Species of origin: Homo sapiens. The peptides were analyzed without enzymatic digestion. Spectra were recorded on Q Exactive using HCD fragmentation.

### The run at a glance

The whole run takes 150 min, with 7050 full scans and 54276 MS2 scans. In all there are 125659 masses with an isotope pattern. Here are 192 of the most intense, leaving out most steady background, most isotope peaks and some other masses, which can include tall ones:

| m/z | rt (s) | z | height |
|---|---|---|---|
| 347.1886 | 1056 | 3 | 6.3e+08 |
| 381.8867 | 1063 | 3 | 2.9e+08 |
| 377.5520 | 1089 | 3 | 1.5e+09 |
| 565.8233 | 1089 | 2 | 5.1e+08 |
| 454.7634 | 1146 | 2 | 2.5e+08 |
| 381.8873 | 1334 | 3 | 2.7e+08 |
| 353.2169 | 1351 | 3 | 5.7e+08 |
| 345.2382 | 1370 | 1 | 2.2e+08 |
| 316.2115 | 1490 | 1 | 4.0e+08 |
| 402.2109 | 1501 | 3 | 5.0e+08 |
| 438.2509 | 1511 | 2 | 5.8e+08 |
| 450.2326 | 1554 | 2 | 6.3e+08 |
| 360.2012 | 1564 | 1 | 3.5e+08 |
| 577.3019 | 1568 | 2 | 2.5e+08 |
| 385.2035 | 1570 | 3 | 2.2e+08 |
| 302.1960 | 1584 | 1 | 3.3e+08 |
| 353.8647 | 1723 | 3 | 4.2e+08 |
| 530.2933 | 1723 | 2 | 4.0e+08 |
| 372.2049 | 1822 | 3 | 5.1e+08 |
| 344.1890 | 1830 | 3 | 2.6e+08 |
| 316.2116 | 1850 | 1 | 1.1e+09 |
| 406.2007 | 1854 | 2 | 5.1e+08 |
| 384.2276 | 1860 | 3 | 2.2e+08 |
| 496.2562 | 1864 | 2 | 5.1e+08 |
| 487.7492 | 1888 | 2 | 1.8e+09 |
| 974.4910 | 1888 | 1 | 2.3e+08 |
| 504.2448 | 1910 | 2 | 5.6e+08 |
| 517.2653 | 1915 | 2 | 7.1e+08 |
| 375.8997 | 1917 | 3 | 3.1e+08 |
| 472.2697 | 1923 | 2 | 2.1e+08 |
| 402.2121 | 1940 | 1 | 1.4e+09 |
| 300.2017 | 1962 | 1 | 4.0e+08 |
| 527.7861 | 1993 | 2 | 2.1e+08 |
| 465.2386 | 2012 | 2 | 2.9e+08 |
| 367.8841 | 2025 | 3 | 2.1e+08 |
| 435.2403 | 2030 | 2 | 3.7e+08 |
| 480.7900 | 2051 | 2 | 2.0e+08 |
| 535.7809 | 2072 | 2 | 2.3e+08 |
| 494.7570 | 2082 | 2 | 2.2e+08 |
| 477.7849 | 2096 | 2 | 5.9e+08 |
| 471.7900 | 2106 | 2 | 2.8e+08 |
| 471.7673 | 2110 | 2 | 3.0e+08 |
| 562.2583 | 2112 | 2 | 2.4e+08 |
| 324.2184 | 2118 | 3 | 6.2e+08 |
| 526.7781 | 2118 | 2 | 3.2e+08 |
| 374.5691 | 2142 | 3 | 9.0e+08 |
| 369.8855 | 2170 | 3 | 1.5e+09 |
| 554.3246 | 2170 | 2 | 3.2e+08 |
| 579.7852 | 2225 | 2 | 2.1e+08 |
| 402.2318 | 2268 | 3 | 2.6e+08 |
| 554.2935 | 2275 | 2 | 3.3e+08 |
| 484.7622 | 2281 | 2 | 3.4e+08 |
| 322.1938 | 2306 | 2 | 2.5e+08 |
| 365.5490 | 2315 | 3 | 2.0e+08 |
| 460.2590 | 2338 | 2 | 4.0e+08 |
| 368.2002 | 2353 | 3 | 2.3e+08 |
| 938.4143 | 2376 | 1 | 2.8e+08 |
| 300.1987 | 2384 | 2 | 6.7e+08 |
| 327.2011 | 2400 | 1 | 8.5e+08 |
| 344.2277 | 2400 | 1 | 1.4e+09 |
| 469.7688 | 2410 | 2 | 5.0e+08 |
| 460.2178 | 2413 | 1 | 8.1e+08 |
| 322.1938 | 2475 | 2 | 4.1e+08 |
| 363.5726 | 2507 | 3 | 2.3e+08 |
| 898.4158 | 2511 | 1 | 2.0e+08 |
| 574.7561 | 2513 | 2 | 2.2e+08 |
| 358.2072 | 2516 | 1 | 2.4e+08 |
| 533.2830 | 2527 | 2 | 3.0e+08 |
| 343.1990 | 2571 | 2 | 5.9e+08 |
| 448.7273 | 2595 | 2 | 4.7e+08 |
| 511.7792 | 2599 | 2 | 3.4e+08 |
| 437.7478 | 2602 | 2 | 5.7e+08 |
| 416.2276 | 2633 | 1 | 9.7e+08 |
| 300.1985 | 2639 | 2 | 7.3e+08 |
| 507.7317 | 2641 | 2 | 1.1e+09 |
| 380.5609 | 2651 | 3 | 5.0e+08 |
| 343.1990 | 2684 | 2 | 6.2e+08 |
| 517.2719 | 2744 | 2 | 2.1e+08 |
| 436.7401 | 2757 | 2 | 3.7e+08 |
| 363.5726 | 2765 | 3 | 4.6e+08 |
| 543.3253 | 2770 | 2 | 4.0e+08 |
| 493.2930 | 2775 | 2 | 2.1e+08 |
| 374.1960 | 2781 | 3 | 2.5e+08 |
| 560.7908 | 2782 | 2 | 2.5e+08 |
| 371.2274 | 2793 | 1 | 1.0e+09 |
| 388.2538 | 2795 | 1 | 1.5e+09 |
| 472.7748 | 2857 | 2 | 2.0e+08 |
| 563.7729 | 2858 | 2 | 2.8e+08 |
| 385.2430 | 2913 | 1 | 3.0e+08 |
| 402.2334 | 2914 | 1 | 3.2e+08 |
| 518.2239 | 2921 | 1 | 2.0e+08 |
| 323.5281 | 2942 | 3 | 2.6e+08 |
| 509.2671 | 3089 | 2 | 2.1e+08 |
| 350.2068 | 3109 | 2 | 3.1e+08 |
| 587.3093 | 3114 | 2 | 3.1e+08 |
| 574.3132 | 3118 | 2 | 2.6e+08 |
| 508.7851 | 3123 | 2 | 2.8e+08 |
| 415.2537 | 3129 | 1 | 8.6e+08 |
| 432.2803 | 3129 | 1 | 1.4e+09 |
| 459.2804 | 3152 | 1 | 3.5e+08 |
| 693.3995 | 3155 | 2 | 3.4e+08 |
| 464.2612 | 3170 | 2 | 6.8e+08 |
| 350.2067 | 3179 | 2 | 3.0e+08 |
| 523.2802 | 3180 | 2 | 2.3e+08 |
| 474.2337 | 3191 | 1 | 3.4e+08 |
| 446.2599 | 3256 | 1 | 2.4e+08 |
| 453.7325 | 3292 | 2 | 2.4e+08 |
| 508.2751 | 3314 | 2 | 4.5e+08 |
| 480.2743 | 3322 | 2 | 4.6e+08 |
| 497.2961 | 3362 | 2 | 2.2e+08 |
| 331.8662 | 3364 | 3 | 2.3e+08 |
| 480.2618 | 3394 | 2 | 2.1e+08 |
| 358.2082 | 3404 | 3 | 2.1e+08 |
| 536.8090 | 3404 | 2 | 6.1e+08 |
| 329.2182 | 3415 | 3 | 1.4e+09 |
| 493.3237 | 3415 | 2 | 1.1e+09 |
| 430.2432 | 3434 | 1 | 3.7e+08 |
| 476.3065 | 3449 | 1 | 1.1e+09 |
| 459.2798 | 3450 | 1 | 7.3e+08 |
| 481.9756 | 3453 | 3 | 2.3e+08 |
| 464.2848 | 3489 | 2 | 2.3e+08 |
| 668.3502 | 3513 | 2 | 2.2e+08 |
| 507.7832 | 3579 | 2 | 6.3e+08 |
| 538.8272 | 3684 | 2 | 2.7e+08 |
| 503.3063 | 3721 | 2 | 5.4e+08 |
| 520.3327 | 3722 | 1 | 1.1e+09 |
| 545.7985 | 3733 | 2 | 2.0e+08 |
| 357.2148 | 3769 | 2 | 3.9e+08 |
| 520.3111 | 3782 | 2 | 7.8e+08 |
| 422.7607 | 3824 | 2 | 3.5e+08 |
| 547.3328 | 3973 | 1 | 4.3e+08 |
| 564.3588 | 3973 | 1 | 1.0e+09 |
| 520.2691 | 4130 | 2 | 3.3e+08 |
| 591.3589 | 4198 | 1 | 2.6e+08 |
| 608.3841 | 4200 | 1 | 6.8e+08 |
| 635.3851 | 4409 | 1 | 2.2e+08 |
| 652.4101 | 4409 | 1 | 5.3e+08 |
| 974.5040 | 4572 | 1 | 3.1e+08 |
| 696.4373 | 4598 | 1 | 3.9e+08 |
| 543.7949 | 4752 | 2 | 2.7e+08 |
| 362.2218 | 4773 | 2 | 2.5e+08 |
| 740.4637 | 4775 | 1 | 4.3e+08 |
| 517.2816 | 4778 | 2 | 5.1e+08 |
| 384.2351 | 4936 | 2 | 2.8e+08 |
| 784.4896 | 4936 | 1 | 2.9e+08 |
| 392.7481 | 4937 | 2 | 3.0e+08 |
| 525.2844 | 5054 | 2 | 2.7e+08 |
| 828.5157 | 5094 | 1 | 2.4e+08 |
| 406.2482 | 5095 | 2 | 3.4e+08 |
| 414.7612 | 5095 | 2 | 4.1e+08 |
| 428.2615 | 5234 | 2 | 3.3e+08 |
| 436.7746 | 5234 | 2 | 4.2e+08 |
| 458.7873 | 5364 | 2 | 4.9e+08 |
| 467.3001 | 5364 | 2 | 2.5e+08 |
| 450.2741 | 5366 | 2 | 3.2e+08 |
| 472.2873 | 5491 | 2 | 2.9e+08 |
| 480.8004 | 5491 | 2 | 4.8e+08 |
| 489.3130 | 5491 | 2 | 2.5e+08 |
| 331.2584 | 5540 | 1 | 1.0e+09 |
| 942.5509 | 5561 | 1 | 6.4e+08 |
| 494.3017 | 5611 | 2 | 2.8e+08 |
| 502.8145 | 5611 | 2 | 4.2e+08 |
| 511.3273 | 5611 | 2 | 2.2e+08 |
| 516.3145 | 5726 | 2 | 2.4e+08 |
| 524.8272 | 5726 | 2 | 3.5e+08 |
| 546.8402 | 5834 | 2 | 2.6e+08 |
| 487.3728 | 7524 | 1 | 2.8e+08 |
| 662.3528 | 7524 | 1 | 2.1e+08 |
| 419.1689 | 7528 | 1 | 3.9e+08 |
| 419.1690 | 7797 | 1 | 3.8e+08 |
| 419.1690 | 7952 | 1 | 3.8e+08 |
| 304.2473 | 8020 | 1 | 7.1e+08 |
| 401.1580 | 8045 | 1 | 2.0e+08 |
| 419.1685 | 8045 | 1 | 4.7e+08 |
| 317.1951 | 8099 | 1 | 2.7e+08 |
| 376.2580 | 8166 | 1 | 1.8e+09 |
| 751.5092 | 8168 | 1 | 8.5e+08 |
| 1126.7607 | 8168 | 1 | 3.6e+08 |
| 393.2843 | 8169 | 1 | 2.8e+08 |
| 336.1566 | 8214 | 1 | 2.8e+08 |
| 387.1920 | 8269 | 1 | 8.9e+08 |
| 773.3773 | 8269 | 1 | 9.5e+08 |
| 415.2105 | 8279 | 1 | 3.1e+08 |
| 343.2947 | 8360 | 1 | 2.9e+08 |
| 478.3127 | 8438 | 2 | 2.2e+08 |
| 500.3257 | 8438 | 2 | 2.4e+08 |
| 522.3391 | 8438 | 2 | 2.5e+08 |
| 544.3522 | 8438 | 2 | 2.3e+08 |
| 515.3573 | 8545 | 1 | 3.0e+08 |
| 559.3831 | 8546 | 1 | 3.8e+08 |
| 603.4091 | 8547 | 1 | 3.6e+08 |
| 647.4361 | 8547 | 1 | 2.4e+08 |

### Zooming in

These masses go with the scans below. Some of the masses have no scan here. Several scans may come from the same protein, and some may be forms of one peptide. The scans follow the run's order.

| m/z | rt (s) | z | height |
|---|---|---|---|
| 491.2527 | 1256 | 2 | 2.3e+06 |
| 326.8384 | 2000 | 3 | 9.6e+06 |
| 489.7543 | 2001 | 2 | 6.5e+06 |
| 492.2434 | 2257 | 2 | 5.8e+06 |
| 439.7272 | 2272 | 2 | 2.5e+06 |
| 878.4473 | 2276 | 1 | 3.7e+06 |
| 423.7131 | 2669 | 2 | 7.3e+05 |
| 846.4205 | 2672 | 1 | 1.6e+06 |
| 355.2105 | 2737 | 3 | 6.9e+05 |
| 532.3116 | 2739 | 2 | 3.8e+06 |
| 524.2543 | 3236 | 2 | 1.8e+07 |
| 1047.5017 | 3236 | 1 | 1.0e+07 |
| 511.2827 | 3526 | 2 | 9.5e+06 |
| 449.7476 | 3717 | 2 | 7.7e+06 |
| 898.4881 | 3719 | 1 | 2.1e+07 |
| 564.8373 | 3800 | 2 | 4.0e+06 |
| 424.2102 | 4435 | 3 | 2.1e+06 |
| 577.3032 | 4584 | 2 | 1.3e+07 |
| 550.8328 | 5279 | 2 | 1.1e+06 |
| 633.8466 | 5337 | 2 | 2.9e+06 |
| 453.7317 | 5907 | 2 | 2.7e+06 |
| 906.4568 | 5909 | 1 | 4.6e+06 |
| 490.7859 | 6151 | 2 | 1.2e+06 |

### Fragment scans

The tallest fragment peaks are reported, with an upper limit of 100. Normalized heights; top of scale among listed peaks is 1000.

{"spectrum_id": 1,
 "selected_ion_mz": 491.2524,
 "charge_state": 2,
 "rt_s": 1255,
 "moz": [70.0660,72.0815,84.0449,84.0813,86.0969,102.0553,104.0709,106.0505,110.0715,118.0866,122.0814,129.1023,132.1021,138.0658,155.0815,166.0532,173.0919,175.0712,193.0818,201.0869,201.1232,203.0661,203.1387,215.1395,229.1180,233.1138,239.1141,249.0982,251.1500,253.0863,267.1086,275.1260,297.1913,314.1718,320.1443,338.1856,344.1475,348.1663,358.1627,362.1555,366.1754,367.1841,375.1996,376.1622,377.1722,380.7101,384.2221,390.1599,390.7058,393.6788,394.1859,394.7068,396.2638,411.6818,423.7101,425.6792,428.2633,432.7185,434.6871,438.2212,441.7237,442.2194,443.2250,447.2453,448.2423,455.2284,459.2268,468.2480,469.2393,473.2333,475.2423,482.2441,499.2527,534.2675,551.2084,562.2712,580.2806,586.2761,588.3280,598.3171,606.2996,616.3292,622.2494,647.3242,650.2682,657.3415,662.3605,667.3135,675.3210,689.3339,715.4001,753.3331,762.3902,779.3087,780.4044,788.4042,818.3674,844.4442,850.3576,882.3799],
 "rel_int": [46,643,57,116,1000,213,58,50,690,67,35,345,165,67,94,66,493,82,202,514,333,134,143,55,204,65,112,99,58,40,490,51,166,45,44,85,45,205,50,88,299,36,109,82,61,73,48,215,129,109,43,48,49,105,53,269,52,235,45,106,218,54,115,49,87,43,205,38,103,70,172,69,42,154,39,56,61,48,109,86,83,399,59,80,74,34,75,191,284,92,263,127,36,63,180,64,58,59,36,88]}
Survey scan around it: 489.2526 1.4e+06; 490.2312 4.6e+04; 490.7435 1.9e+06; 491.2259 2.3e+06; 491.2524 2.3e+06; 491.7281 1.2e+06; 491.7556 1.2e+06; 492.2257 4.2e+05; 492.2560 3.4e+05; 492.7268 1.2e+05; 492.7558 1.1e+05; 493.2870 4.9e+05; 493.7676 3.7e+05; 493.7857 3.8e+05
Shortlist:
1. HEVPAKSDV (prob. 99%)
Source protein: Prosaposin (PSAP, P07602)
What each peak is: 118.0866 = y1, 233.1138 = y2, 320.1443 = y3, 448.2423 = y4, 616.3292 = y6, 715.4001 = y7, 844.4442 = y8, 267.1086 = b2, 366.1754 = b3, 534.2675 = b5, 662.3605 = b6, 375.1996 = b7^2, 432.7185 = b8^2, 598.3171 = y6-H2O, 249.0982 = b2-H2O, 348.1663 = b3-H2O, 423.7101 = b8-H2O^2, 239.1141 = a2, 338.1856 = a3, 482.2441 = p-H2O^2, 297.1913 = internal PAK, 384.2221 = internal PAKS, 396.2638 = internal VPAK, 499.2527 = internal PAKSD, 70.0660 = P immonium, 72.0815 = V immonium, 84.0449 = E-H2O immonium, 84.0813 = K-NH3 immonium, 102.0553 = E immonium, 110.0715 = H immonium
Likely co-fragmented peptide: VEM[Oxidation]HHEAL (2+, m/z 491.23): 132.1021 = y1, 203.1387 = y2, 229.1180 = b2, 469.2393 = y4, 606.2996 = y5, 650.2682 = b5, 753.3331 = y6, 850.3576 = b7, 882.3799 = y7

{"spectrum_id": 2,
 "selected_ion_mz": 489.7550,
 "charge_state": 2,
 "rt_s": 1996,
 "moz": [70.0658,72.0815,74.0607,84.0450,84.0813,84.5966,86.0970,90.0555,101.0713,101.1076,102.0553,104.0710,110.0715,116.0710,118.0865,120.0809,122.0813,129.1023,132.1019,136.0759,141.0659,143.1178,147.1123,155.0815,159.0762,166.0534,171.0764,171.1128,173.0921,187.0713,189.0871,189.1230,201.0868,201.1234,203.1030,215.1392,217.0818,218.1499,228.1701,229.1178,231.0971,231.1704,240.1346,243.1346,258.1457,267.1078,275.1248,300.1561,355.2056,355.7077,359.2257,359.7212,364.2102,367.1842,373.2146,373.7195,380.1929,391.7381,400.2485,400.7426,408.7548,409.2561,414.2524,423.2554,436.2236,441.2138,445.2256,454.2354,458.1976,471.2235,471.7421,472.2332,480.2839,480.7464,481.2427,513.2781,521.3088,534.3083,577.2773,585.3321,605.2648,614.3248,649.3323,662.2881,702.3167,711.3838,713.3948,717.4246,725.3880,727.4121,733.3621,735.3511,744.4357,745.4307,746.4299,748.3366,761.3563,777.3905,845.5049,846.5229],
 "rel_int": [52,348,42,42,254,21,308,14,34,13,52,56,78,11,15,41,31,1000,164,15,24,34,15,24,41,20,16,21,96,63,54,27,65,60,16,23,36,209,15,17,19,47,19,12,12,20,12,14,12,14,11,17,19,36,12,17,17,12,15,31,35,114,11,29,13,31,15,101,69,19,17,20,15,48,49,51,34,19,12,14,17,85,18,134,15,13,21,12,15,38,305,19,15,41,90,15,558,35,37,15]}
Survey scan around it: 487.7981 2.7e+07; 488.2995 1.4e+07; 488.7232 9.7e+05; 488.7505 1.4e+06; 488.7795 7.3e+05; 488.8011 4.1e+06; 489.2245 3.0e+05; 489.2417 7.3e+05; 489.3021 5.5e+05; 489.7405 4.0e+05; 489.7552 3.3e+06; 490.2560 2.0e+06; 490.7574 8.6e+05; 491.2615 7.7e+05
Shortlist:
1. GERDFGVKA (prob. 99%)
Source protein: Adenosine deaminase (ADA, P00813)
What each peak is: 90.0555 = y1, 218.1499 = y2, 521.3088 = y5, 187.0713 = b2, 458.1976 = b4, 605.2648 = b5, 662.2881 = b6, 761.3563 = b7, 445.2256 = b8^2, 201.1234 = y2-NH3, 436.2236 = b8-H2O^2, 159.0762 = a2, 733.3621 = a7, 480.7464 = p-H2O^2, 481.2427 = p-NH3^2, 72.0815 = V immonium, 84.0450 = E-H2O immonium, 84.0813 = K-NH3 immonium, 101.1076 = K immonium, 102.0553 = E immonium, 120.0809 = F immonium

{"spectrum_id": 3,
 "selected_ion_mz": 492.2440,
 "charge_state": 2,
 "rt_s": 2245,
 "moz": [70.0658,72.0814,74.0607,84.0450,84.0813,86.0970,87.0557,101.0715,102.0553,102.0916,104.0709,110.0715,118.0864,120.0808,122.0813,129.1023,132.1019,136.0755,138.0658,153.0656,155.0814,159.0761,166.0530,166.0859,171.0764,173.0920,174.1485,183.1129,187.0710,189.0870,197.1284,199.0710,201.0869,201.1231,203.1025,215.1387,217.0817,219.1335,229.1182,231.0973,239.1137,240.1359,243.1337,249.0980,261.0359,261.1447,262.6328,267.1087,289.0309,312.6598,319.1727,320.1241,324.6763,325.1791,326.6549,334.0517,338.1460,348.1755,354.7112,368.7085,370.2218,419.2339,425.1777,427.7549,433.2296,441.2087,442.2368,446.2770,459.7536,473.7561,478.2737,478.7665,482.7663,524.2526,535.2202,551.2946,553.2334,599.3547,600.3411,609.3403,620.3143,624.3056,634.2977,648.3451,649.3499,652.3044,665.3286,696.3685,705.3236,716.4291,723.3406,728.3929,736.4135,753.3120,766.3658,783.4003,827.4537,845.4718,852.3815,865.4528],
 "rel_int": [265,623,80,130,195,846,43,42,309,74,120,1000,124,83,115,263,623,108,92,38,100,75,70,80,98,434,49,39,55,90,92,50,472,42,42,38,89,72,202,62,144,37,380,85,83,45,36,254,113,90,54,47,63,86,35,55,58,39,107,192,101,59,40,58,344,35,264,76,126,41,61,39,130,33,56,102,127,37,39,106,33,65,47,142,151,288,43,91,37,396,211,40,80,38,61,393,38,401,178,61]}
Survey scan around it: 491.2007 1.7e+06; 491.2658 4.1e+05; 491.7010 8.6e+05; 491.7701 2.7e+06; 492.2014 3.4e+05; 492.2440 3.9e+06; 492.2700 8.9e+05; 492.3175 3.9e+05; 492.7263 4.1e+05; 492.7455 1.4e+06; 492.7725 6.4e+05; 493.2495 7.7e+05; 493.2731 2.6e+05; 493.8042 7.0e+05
Shortlist:
1. AEHSQVAEL (prob. 99%)
Source protein: Mitogen-activated protein kinase-binding protein 1 (MAPKBP1, O60336)
What each peak is: 132.1019 = y1, 261.1447 = y2, 783.4003 = y7, 201.0869 = b2, 338.1460 = b3, 425.1777 = b4, 553.2334 = b5, 652.3044 = b6, 326.6549 = b6^2, 723.3406 = b7, 852.3815 = b8, 243.1337 = y2-H2O, 766.3658 = y7-NH3, 535.2202 = b5-H2O, 634.2977 = b6-H2O, 173.0920 = a2, 624.3056 = a6, 72.0814 = V immonium, 84.0450 = E-H2O immonium, 86.0970 = L/I immonium, 101.0715 = Q immonium, 102.0553 = E immonium, 110.0715 = H immonium
Likely co-fragmented peptide: HETRLVEV (2+, m/z 491.77): 118.0864 = y1, 267.1087 = b2, 716.4291 = y6, 736.4135 = b6, 845.4718 = y7, 865.4528 = b7

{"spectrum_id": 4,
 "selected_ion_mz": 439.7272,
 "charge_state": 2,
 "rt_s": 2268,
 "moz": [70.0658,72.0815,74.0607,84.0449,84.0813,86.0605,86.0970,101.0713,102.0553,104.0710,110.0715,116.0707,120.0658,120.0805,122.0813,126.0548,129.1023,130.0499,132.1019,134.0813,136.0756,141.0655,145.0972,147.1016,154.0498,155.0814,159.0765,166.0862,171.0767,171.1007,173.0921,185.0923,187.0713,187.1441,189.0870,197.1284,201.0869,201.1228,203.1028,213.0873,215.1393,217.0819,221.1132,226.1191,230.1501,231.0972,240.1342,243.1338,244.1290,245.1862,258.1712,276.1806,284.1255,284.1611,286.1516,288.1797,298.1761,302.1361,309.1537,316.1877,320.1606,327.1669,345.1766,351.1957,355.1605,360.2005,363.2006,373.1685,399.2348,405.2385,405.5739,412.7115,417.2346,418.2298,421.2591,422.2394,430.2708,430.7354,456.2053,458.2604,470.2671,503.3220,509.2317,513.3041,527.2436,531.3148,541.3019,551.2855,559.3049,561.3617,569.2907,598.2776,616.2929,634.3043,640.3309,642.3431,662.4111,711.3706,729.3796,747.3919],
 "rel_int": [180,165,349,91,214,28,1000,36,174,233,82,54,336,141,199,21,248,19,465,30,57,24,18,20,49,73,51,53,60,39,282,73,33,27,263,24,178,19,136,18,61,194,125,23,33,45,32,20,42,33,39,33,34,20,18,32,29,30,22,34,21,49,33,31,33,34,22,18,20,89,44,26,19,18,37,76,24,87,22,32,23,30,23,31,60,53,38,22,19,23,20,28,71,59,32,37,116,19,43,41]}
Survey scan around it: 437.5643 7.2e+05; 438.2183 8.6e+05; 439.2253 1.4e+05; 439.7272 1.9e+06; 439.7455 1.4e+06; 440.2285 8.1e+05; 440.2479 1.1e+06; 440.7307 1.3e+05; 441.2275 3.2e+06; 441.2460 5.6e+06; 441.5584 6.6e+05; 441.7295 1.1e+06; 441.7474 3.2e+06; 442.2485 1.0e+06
Shortlist:
1. AETAATLTT (prob. 95%)
Source protein: Ribonucleoside-diphosphate reductase large subunit (RRM1, P23921)
What each peak is: 120.0658 = y1, 221.1132 = y2, 201.0869 = b2, 302.1361 = b3, 373.1685 = b4, 102.0553 = y1-H2O, 203.1028 = y2-H2O, 316.1877 = y3-H2O, 417.2346 = y4-H2O, 559.3049 = y6-H2O, 284.1255 = b3-H2O, 355.1605 = b4-H2O, 527.2436 = b6-H2O, 640.3309 = b7-H2O, 173.0921 = a2, 345.1766 = a4, 226.1191 = internal TAA-H2O, 244.1290 = internal TAA, 74.0607 = T immonium, 84.0449 = E-H2O immonium, 86.0970 = L/I immonium

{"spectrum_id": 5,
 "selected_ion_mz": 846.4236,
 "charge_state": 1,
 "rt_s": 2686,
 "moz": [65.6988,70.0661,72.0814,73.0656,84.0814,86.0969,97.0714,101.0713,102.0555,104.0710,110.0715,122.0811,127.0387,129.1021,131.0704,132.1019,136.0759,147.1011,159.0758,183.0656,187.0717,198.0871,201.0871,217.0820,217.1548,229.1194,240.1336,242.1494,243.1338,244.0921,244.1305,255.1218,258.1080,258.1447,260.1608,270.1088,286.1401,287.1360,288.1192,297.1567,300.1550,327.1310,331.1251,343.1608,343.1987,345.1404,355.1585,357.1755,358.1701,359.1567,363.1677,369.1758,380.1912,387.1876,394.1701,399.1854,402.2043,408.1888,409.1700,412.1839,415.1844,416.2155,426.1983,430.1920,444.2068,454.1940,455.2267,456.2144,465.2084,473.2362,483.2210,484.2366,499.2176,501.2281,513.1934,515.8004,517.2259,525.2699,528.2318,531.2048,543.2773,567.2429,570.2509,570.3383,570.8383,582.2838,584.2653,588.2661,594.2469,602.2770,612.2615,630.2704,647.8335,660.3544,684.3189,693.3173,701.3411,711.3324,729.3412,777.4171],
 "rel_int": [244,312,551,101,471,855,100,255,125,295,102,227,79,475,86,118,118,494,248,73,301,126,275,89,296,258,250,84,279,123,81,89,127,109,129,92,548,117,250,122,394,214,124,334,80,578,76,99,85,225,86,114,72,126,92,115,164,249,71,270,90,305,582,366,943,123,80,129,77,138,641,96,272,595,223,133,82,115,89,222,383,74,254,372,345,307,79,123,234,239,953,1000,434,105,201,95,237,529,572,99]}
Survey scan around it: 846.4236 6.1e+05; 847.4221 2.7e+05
Shortlist:
1. GEVGSAEVV (prob. 99%)
Source protein: Adenosine deaminase (ADA, P00813)
What each peak is: 217.1548 = y2, 660.3544 = y7, 187.0717 = b2, 286.1401 = b3, 343.1608 = b4, 430.1920 = b5, 501.2281 = b6, 630.2704 = b7, 729.3412 = b8, 543.2773 = y6-H2O, 412.1839 = b5-H2O, 483.2210 = b6-H2O, 612.2615 = b7-H2O, 711.3324 = b8-H2O, 159.0758 = a2, 258.1447 = a3, 473.2362 = a6, 602.2770 = a7, 701.3411 = a8, 244.1305 = internal VGS, 270.1088 = internal SAE-H2O, 288.1192 = internal SAE, 300.1550 = internal AEV, 345.1404 = internal GSAE, 387.1876 = internal SAEV, 72.0814 = V immonium, 102.0555 = E immonium

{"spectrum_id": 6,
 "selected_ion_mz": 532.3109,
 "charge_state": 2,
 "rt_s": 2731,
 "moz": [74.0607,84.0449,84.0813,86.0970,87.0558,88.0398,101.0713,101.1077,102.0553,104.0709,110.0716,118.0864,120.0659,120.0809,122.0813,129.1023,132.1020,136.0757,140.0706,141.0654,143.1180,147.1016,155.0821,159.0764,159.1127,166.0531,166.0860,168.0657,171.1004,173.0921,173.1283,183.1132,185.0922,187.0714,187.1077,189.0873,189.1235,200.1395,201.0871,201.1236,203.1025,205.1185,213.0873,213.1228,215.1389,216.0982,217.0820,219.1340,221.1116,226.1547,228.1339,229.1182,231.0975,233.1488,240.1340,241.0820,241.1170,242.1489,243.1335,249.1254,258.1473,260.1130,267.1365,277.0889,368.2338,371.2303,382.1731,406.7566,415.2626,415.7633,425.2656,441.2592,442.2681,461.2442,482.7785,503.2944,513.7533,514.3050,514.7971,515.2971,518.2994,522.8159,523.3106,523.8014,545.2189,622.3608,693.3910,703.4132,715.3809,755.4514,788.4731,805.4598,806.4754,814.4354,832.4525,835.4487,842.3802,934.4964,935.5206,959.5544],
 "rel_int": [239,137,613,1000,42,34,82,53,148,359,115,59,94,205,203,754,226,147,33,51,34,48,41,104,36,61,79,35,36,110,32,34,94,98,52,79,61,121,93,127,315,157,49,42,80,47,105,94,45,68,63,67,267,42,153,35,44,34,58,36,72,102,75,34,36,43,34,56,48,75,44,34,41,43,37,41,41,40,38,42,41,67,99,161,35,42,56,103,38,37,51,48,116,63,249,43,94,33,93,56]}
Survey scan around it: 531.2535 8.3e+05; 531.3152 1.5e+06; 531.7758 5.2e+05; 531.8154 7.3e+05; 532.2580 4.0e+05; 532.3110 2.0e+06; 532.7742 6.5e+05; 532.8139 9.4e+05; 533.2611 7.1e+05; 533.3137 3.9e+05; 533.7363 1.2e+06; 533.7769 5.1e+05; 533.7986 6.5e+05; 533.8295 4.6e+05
Shortlist:
1. KELAKINTF (prob. 99%)
Source protein: Solute carrier family 53 member 1 (XPR1, Q9UBH6)
What each peak is: 166.0860 = y1, 267.1365 = y2, 622.3608 = y5, 693.3910 = y6, 806.4754 = y7, 935.5206 = y8, 258.1473 = b2, 371.2303 = b3, 442.2681 = b4, 249.1254 = y2-H2O, 788.4731 = y7-H2O, 240.1340 = b2-H2O, 241.1170 = b2-NH3, 213.1228 = b4-NH3^2, 441.2592 = b8-NH3^2, 101.1077 = a1, 523.3106 = p-H2O^2, 523.8014 = p-NH3^2, 74.0607 = T immonium, 84.0449 = E-H2O immonium, 84.0813 = K-NH3 immonium, 86.0970 = L/I immonium, 87.0558 = N immonium, 102.0553 = E immonium, 120.0809 = F immonium

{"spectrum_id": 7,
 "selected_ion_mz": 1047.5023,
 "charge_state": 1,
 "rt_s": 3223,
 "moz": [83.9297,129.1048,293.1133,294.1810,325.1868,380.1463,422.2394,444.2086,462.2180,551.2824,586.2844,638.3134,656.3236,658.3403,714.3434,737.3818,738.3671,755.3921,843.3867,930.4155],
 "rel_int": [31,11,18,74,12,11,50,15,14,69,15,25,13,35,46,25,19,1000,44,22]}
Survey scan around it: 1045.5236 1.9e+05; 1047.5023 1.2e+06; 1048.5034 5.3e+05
Shortlist:
1. YEPPVQESV (prob. 99%)
Source protein: Small ribosomal subunit protein eS1 (RPS3A, P61247)
What each peak is: 462.2180 = y4, 658.3403 = y6, 755.3921 = y7, 293.1133 = b2, 586.2844 = b5, 714.3434 = b6, 843.3867 = b7, 930.4155 = b8, 444.2086 = y4-H2O, 737.3818 = y7-H2O, 738.3671 = y7-NH3, 294.1810 = internal PPV, 325.1868 = internal PVQ, 422.2394 = internal PPVQ, 551.2824 = internal PPVQE, 638.3134 = internal PPVQES

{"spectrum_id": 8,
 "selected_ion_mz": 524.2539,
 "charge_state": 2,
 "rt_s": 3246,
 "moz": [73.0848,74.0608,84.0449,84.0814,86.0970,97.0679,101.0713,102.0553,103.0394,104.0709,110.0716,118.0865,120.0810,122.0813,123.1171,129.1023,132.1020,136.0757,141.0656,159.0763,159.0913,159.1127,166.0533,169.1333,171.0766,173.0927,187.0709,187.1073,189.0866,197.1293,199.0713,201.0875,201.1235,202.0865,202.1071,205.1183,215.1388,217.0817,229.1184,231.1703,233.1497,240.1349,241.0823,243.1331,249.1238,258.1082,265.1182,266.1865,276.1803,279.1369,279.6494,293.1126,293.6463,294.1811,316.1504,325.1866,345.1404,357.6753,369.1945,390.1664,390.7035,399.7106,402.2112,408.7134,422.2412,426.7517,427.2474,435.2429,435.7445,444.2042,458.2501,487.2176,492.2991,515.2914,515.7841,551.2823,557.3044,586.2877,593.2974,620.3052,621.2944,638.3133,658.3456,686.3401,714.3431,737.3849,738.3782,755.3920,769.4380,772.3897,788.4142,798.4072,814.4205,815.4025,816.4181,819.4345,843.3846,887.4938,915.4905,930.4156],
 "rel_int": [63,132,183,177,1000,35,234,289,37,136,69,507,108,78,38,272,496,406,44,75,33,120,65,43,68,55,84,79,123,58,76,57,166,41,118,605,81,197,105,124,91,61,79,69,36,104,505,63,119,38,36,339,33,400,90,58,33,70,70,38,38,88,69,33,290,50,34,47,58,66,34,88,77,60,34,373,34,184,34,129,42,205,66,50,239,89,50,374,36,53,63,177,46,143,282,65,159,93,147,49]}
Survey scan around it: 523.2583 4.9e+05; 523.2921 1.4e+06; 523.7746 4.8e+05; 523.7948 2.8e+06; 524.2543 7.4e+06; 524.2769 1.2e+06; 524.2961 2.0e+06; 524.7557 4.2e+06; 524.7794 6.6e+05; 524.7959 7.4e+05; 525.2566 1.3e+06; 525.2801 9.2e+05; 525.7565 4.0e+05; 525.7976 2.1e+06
The same neutral mass as scan 7, in a different charge state and at about the same time. Shared peaks include scan 7's b2, b5, b6, b7, b8, y6 and y7.
Shortlist:
1. YEPPVQESV (prob. 99%)
Source protein: Small ribosomal subunit protein eS1 (RPS3A, P61247)
What each peak is: 118.0865 = y1, 205.1183 = y2, 658.3456 = y6, 755.3920 = y7, 293.1126 = b2, 390.1664 = b3, 487.2176 = b4, 586.2877 = b5, 714.3431 = b6, 843.3846 = b7, 930.4156 = b8, 187.1073 = y2-H2O, 316.1504 = y3-H2O, 444.2042 = y4-H2O, 737.3849 = y7-H2O, 738.3782 = y7-NH3, 265.1182 = a2, 294.1811 = internal PPV, 325.1866 = internal PVQ, 345.1404 = internal QES, 422.2412 = internal PPVQ, 551.2823 = internal PPVQE, 638.3133 = internal PPVQES, 84.0449 = E-H2O immonium, 101.0713 = Q immonium, 102.0553 = E immonium, 136.0757 = Y immonium

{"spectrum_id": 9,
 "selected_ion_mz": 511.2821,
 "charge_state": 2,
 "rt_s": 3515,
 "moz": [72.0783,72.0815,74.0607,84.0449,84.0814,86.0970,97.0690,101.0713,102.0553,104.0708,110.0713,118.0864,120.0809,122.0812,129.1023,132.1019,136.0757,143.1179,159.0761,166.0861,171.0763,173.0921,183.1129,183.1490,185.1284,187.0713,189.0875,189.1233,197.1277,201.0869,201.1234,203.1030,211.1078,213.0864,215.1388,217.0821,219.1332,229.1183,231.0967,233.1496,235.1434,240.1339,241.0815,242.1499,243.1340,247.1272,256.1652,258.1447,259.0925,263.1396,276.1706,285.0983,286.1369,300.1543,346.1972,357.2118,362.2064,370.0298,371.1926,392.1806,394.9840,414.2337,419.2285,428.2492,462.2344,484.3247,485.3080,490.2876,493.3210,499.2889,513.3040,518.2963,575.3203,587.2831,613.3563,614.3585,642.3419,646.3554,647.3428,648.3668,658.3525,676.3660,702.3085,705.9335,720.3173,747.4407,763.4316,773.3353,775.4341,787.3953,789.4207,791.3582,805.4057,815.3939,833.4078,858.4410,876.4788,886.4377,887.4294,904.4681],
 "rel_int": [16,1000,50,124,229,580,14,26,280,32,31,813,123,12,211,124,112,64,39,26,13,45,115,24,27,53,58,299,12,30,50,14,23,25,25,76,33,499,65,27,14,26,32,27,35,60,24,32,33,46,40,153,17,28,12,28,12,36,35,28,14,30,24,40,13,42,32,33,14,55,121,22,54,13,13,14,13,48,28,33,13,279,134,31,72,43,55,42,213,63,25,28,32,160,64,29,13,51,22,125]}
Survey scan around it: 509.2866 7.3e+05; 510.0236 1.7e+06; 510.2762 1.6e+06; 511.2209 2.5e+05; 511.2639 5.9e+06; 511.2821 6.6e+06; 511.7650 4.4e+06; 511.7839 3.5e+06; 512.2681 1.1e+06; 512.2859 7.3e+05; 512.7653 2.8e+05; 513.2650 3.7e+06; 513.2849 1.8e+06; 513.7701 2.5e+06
Shortlist:
1. KEGVVYVEV (prob. 99%)
Source protein: Adenosine deaminase (ADA, P00813)
What each peak is: 118.0864 = y1, 247.1272 = y2, 346.1972 = y3, 258.1447 = b2, 414.2337 = b4, 513.3040 = b5, 676.3660 = b6, 775.4341 = b7, 904.4681 = b8, 229.1183 = y2-H2O, 240.1339 = b2-H2O, 658.3525 = b6-H2O, 485.3080 = a5, 648.3668 = a6, 747.4407 = a7, 876.4788 = a8, 159.0761 = internal EG-CO, 187.0713 = internal EG, 235.1434 = internal VY-CO, 256.1652 = internal GVV, 263.1396 = internal VY, 286.1369 = internal EGV, 362.2064 = internal VVY, 392.1806 = internal YVE, 419.2285 = internal GVVY, 72.0815 = V immonium, 84.0449 = E-H2O immonium, 84.0814 = K-NH3 immonium, 102.0553 = E immonium, 136.0757 = Y immonium

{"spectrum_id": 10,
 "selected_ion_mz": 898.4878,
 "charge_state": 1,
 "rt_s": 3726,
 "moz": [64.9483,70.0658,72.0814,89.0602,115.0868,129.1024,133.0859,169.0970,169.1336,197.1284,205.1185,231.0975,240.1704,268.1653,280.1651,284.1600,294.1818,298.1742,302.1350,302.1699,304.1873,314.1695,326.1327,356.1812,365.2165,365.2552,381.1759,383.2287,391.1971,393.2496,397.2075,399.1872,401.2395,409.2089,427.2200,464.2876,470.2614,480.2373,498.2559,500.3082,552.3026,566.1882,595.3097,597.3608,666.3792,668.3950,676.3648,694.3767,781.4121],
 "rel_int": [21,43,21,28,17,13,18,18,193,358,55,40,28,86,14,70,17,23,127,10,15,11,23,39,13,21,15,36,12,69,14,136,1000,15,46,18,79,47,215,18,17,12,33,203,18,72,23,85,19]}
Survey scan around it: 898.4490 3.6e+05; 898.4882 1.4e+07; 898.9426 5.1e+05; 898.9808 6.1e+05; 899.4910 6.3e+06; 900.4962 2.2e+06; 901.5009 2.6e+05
Shortlist:
1. TEAPVPVSV (prob. 99%)
Source protein: Cytoplasmic dynein 2 intermediate chain 2 (DYNC2I2, Q96EX3)
What each peak is: 205.1185 = y2, 304.1873 = y3, 401.2395 = y4, 500.3082 = y5, 597.3608 = y6, 668.3950 = y7, 231.0975 = b2, 302.1350 = b3, 399.1872 = b4, 498.2559 = b5, 595.3097 = b6, 694.3767 = b7, 781.4121 = b8, 383.2287 = y4-H2O, 381.1759 = b4-H2O, 676.3648 = b7-H2O, 470.2614 = a5, 666.3792 = a7, 169.0970 = internal AP, 169.1336 = internal PV-CO, 197.1284 = internal PV, 268.1653 = internal APV, 284.1600 = internal PVS, 294.1818 = internal PVP, 365.2165 = internal APVP, 393.2496 = internal PVPV, 397.2075 = internal EAPV, 70.0658 = P immonium, 72.0814 = V immonium

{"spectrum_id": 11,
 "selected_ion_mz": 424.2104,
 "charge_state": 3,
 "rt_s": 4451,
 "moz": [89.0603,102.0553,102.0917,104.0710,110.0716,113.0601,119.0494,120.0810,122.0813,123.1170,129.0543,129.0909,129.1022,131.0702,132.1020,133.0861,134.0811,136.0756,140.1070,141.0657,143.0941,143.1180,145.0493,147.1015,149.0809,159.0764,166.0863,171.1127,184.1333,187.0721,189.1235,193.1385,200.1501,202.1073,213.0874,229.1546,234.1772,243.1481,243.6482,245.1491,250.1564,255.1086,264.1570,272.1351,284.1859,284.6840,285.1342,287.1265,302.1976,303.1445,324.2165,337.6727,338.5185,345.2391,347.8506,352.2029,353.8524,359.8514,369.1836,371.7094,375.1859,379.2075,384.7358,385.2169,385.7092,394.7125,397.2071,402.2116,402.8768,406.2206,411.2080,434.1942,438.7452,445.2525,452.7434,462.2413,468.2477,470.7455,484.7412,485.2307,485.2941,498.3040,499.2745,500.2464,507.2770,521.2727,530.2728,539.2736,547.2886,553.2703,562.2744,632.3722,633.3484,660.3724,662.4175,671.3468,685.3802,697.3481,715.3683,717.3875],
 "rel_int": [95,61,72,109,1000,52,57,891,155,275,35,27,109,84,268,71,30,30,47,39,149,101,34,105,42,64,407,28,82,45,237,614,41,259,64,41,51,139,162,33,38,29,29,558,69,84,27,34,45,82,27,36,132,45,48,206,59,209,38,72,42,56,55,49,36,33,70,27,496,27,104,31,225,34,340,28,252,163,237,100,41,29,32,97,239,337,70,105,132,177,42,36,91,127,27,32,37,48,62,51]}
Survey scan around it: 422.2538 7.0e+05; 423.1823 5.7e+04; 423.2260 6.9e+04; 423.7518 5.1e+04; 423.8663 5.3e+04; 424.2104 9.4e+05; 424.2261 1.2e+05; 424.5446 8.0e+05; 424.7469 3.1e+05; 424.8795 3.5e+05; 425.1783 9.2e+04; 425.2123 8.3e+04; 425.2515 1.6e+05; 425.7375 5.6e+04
Shortlist:
1. RDVRM[Oxidation]FFHF (prob. 99%)
Source protein: Cold shock domain-containing protein E1 (CSDE1, O75534)
What each peak is: 166.0863 = y1, 303.1445 = y2, 500.2464 = y7^2, 272.1351 = b2, 264.1570 = b4^2, 337.6727 = b5^2, 411.2080 = b6^2, 484.7412 = b7^2, 553.2703 = b8^2, 285.1342 = y2-H2O, 468.2477 = y7-CH4SO^2, 255.1086 = b2-NH3, 402.8768 = p-CH4SO^3, 110.0716 = H immonium, 120.0810 = F immonium

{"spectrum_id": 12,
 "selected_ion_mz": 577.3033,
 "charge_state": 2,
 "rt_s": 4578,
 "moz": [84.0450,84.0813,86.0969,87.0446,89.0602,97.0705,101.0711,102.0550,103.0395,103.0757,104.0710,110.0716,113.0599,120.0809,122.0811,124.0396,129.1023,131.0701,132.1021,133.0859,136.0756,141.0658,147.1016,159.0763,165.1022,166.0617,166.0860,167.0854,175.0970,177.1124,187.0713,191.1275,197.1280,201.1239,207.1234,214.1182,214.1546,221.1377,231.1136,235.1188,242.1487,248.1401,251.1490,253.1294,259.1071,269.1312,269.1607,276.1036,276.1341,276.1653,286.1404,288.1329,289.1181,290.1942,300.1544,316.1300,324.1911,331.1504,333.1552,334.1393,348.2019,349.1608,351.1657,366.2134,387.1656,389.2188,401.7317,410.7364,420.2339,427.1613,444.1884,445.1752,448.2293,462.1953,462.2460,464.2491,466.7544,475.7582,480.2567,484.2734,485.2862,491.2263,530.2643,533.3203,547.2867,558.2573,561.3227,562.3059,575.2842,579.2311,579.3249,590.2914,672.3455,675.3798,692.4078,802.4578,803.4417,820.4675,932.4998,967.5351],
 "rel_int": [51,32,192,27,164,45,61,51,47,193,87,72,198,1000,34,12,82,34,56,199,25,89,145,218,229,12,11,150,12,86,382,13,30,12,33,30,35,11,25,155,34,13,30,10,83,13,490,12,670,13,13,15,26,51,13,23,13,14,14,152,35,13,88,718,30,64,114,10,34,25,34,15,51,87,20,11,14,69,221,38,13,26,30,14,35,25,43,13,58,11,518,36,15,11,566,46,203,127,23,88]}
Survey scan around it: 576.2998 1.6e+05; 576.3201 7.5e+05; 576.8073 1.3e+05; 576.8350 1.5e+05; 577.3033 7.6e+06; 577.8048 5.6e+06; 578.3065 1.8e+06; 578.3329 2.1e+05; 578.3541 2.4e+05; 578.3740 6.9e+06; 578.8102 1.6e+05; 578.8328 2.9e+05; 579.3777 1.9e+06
Shortlist:
1. GEFQIVNPHL (prob. 99%)
Source protein: Ribonucleoside-diphosphate reductase large subunit (RRM1, P23921)
What each peak is: 132.1021 = y1, 269.1607 = y2, 366.2134 = y3, 480.2567 = y4, 579.3249 = y5, 692.4078 = y6, 820.4675 = y7, 410.7364 = y7^2, 967.5351 = y8, 484.2734 = y8^2, 187.0713 = b2, 334.1393 = b3, 462.1953 = b4, 575.2842 = b5, 251.1490 = y2-H2O, 348.2019 = y3-H2O, 462.2460 = y4-H2O, 675.3798 = y6-NH3, 803.4417 = y7-NH3, 475.7582 = y8-NH3^2, 316.1300 = b3-H2O, 444.1884 = b4-H2O, 445.1752 = b4-NH3, 558.2573 = b5-NH3, 159.0763 = a2, 547.2867 = a5, 207.1234 = internal PH-CO, 214.1182 = internal VN, 214.1546 = internal QI-CO, 235.1188 = internal PH, 242.1487 = internal QI, 248.1401 = internal FQ-CO, 276.1341 = internal FQ, 349.1608 = internal NPH, 389.2188 = internal FQI, 448.2293 = internal VNPH, 84.0450 = E-H2O immonium, 86.0969 = L/I immonium, 101.0711 = Q immonium, 102.0550 = E immonium, 110.0716 = H immonium, 120.0809 = F immonium

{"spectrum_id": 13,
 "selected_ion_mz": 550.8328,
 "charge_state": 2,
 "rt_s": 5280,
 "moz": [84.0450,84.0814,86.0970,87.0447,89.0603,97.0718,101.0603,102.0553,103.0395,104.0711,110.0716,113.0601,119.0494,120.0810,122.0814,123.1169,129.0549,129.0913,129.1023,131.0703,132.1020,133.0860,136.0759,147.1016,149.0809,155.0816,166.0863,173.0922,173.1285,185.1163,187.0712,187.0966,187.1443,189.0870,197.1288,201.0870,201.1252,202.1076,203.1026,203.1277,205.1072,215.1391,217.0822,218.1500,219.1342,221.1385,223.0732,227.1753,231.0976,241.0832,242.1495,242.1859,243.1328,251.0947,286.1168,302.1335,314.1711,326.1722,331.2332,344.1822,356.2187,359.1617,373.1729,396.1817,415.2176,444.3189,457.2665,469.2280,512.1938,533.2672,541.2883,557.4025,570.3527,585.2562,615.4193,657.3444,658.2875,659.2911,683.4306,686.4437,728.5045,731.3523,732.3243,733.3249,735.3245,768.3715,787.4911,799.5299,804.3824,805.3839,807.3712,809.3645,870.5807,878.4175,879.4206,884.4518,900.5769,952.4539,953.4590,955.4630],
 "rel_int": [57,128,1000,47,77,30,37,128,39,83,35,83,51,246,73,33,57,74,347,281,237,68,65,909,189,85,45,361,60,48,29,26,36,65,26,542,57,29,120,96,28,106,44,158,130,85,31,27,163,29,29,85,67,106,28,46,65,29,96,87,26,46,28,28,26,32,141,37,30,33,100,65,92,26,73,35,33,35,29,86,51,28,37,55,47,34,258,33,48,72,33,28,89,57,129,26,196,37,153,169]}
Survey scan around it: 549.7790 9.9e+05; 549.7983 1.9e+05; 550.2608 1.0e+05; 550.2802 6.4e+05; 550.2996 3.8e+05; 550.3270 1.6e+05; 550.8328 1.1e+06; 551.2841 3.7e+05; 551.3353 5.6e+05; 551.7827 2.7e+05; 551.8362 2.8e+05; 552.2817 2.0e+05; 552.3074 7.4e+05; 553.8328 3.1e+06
Shortlist:
1. AEITELILKA (prob. 99%)
Source protein: Exosome complex component RRP45 (EXOSC9, Q06265)
What each peak is: 218.1500 = y2, 331.2332 = y3, 444.3189 = y4, 557.4025 = y5, 686.4437 = y6, 787.4911 = y7, 900.5769 = y8, 201.0870 = b2, 314.1711 = b3, 415.2176 = b4, 657.3444 = b6, 201.1252 = y2-NH3, 173.0922 = a2, 326.1722 = internal EIT-H2O, 344.1822 = internal EIT, 356.2187 = internal ELI, 457.2665 = internal ITEL, 84.0450 = E-H2O immonium, 84.0814 = K-NH3 immonium, 86.0970 = L/I immonium, 102.0553 = E immonium

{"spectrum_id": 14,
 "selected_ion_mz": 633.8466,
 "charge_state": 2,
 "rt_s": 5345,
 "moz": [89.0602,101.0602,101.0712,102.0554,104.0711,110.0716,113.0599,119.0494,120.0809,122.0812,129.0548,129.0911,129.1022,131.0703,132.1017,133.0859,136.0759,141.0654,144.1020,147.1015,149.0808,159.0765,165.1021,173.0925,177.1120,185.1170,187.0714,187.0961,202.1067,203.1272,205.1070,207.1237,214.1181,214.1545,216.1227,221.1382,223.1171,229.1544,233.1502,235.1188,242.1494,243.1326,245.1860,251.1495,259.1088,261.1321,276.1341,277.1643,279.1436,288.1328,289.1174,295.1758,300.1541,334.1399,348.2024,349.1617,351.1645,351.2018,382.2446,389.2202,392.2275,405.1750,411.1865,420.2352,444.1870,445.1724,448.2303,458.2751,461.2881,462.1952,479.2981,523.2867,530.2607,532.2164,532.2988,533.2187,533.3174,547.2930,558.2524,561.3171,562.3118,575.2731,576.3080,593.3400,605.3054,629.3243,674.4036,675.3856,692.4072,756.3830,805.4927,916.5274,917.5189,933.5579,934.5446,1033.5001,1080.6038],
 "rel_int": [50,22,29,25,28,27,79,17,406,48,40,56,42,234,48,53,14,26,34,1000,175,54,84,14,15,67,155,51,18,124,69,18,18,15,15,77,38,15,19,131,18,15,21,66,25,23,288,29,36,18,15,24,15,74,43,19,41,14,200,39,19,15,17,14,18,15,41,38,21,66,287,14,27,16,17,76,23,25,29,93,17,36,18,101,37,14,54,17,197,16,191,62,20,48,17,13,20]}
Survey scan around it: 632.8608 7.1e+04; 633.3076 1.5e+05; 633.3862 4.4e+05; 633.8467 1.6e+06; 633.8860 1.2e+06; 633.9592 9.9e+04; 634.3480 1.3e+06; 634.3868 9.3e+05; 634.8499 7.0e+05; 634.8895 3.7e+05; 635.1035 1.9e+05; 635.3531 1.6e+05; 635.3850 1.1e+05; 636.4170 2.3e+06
Against scan 12, this peptide measures about 113.09 Da heavier. Shared peaks include that scan's b2, b3, b4 and y1. Moved by the same mass: that scan's y2 to 382.2446 (y3 here), y3 to 479.2981 (y4 here), y4 to 593.3400 (y5 here), y5 to 692.4072 (y6 here), y6 to 805.4927 (y7 here).
Shortlist:
1. GEFQIVNPHLL (prob. 99%)
Source protein: Ribonucleoside-diphosphate reductase large subunit (RRM1, P23921)
What each peak is: 132.1017 = y1, 245.1860 = y2, 382.2446 = y3, 479.2981 = y4, 593.3400 = y5, 692.4072 = y6, 805.4927 = y7, 933.5579 = y8, 187.0714 = b2, 334.1399 = b3, 462.1952 = b4, 461.2881 = y4-H2O, 576.3080 = y5-NH3, 675.3856 = y6-NH3, 916.5274 = y8-NH3, 532.2988 = y9-NH3^2, 444.1870 = b4-H2O, 445.1724 = b4-NH3, 558.2524 = b5-NH3, 159.0765 = a2, 348.2024 = internal PHL, 349.1617 = internal NPH, 389.2202 = internal FQI, 405.1750 = internal EFQ, 448.2303 = internal VNPH, 101.0712 = Q immonium, 102.0554 = E immonium, 110.0716 = H immonium, 120.0809 = F immonium

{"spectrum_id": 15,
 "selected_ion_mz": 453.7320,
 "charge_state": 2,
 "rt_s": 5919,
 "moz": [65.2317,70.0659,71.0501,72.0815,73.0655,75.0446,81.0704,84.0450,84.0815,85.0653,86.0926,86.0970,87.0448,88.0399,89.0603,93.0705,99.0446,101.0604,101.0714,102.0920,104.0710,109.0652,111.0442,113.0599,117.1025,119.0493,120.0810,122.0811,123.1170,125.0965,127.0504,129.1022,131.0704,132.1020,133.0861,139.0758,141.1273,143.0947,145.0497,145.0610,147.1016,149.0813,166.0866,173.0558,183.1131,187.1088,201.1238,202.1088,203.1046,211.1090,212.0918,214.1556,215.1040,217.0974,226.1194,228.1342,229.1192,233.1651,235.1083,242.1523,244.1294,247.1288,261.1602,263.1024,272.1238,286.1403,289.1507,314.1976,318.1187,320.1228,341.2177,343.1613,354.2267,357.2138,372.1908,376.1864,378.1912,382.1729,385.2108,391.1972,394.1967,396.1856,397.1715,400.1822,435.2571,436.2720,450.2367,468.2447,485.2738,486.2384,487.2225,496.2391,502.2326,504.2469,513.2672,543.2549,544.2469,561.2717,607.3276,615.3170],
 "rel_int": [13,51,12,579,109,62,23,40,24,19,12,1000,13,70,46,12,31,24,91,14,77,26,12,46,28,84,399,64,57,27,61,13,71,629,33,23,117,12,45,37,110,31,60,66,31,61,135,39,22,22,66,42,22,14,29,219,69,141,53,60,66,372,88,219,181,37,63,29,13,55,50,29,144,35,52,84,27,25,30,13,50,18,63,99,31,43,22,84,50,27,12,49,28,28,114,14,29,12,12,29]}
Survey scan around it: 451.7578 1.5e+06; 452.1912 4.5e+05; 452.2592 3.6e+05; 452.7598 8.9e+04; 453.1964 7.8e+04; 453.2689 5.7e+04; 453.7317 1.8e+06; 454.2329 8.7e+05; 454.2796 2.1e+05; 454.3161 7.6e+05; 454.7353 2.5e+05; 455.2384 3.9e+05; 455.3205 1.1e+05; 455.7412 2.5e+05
Shortlist:
1. GDVQLFDL (prob. 90%)
Source protein: Cytoplasmic dynein 2 intermediate chain 2 (DYNC2I2, Q96EX3)
What each peak is: 132.1020 = y1, 247.1288 = y2, 394.1967 = y3, 173.0558 = b2, 272.1238 = b3, 400.1822 = b4, 513.2672 = b5, 229.1192 = y2-H2O, 376.1864 = y3-H2O, 382.1729 = b4-H2O, 496.2391 = b5-NH3, 145.0610 = a2, 244.1294 = a3, 372.1908 = a4, 485.2738 = a5, 187.1088 = internal DV-CO, 214.1556 = internal QL-CO, 215.1040 = internal DV, 228.1342 = internal VQ, 233.1651 = internal LF-CO, 235.1083 = internal FD-CO, 242.1523 = internal QL, 261.1602 = internal LF, 263.1024 = internal FD, 341.2177 = internal VQL, 343.1613 = internal DVQ, 504.2469 = internal QLFD, 72.0815 = V immonium, 84.0450 = Q-NH3 immonium, 86.0970 = L/I immonium, 88.0399 = D immonium, 101.0714 = Q immonium, 120.0810 = F immonium

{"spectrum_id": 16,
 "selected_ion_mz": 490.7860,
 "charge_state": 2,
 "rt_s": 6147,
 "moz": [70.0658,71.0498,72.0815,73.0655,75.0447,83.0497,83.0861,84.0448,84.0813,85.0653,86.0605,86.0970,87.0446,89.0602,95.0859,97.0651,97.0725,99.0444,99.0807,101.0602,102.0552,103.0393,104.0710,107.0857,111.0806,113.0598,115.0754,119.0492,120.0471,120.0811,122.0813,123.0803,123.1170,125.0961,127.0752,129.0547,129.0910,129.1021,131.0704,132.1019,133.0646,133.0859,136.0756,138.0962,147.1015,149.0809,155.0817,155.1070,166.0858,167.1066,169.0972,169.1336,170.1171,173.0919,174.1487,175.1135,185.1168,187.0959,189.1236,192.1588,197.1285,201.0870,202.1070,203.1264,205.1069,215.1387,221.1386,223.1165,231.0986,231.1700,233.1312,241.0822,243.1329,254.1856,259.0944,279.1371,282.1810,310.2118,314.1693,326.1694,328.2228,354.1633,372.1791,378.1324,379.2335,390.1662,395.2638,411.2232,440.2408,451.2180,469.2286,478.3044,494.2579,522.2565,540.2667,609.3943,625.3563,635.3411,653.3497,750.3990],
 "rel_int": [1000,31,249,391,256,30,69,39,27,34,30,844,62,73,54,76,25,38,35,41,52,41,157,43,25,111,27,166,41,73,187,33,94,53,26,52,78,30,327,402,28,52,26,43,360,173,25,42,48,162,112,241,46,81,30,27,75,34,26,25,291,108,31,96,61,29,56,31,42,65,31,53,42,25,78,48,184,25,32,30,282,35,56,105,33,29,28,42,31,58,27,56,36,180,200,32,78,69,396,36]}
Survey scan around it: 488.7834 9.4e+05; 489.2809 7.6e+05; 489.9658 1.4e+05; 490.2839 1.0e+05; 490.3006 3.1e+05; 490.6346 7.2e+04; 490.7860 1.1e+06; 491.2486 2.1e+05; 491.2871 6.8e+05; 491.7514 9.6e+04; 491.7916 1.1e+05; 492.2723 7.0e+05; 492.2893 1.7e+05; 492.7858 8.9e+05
Shortlist:
1. EELPALPVL (prob. 99%)
Source protein: Mitogen-activated protein kinase-binding protein 1 (MAPKBP1, O60336)
What each peak is: 132.1019 = y1, 231.1700 = y2, 328.2228 = y3, 609.3943 = y6, 259.0944 = b2, 372.1791 = b3, 469.2286 = b4, 540.2667 = b5, 653.3497 = b6, 750.3990 = b7, 310.2118 = y3-H2O, 241.0822 = b2-H2O, 354.1633 = b3-H2O, 451.2180 = b4-H2O, 522.2565 = b5-H2O, 635.3411 = b6-H2O, 102.0552 = a1, 231.0986 = a2, 625.3563 = a6, 169.0972 = internal PA, 169.1336 = internal PV-CO, 197.1285 = internal PV, 215.1387 = internal EL-CO, 243.1329 = internal EL, 282.1810 = internal LPA, 379.2335 = internal PALP, 395.2638 = internal LPAL, 411.2232 = internal ELPA, 478.3044 = internal PALPV, 70.0658 = P immonium, 72.0815 = V immonium, 84.0448 = E-H2O immonium, 86.0970 = L/I immonium

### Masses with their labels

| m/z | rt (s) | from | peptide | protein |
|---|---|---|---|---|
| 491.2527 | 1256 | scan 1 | HEVPAKSDV | PSAP |
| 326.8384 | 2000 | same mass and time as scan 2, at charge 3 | GERDFGVKA | ADA |
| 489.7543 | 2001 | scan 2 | GERDFGVKA | ADA |
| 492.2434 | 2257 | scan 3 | AEHSQVAEL | MAPKBP1 |
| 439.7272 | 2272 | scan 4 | AETAATLTT | RRM1 |
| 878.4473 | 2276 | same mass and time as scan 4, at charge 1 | AETAATLTT | RRM1 |
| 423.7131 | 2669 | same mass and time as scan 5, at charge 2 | GEVGSAEVV | ADA |
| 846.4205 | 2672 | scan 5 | GEVGSAEVV | ADA |
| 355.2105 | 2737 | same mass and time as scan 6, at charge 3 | KELAKINTF | XPR1 |
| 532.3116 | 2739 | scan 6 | KELAKINTF | XPR1 |
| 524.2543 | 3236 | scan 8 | YEPPVQESV | RPS3A |
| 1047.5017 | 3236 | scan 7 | YEPPVQESV | RPS3A |
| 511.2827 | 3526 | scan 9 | KEGVVYVEV | ADA |
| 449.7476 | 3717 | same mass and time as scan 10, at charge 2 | TEAPVPVSV | DYNC2I2 |
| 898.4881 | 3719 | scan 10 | TEAPVPVSV | DYNC2I2 |
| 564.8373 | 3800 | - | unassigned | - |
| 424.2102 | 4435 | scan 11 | RDVRM[Oxidation]FFHF | CSDE1 |
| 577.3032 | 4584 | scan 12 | GEFQIVNPHL | RRM1 |
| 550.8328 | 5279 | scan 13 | AEITELILKA | EXOSC9 |
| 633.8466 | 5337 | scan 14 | GEFQIVNPHLL | RRM1 |
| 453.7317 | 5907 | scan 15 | GDVQLFDL | DYNC2I2 |
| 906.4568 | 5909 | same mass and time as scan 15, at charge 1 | GDVQLFDL | DYNC2I2 |
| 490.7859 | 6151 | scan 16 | EELPALPVL | MAPKBP1 |

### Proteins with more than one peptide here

- Scans 2, 5 and 9: 3 peptides of Adenosine deaminase (ADA, P00813). These scans cover residues 92-100, 140-148 and 216-224 of its 363 residues.
- Scans 3 and 16: 2 peptides of Mitogen-activated protein kinase-binding protein 1 (MAPKBP1, O60336). These scans cover residues 122-130 and 798-806 of its 1514 residues.
- Scans 4, 12 and 14: 3 peptides of Ribonucleoside-diphosphate reductase large subunit (RRM1, P23921). These scans cover residues 61-69 and 632-642 of its 792 residues.
- Scans 10 and 15: 2 peptides of Cytoplasmic dynein 2 intermediate chain 2 (DYNC2I2, Q96EX3). These scans cover residues 89-97 and 458-465 of its 536 residues.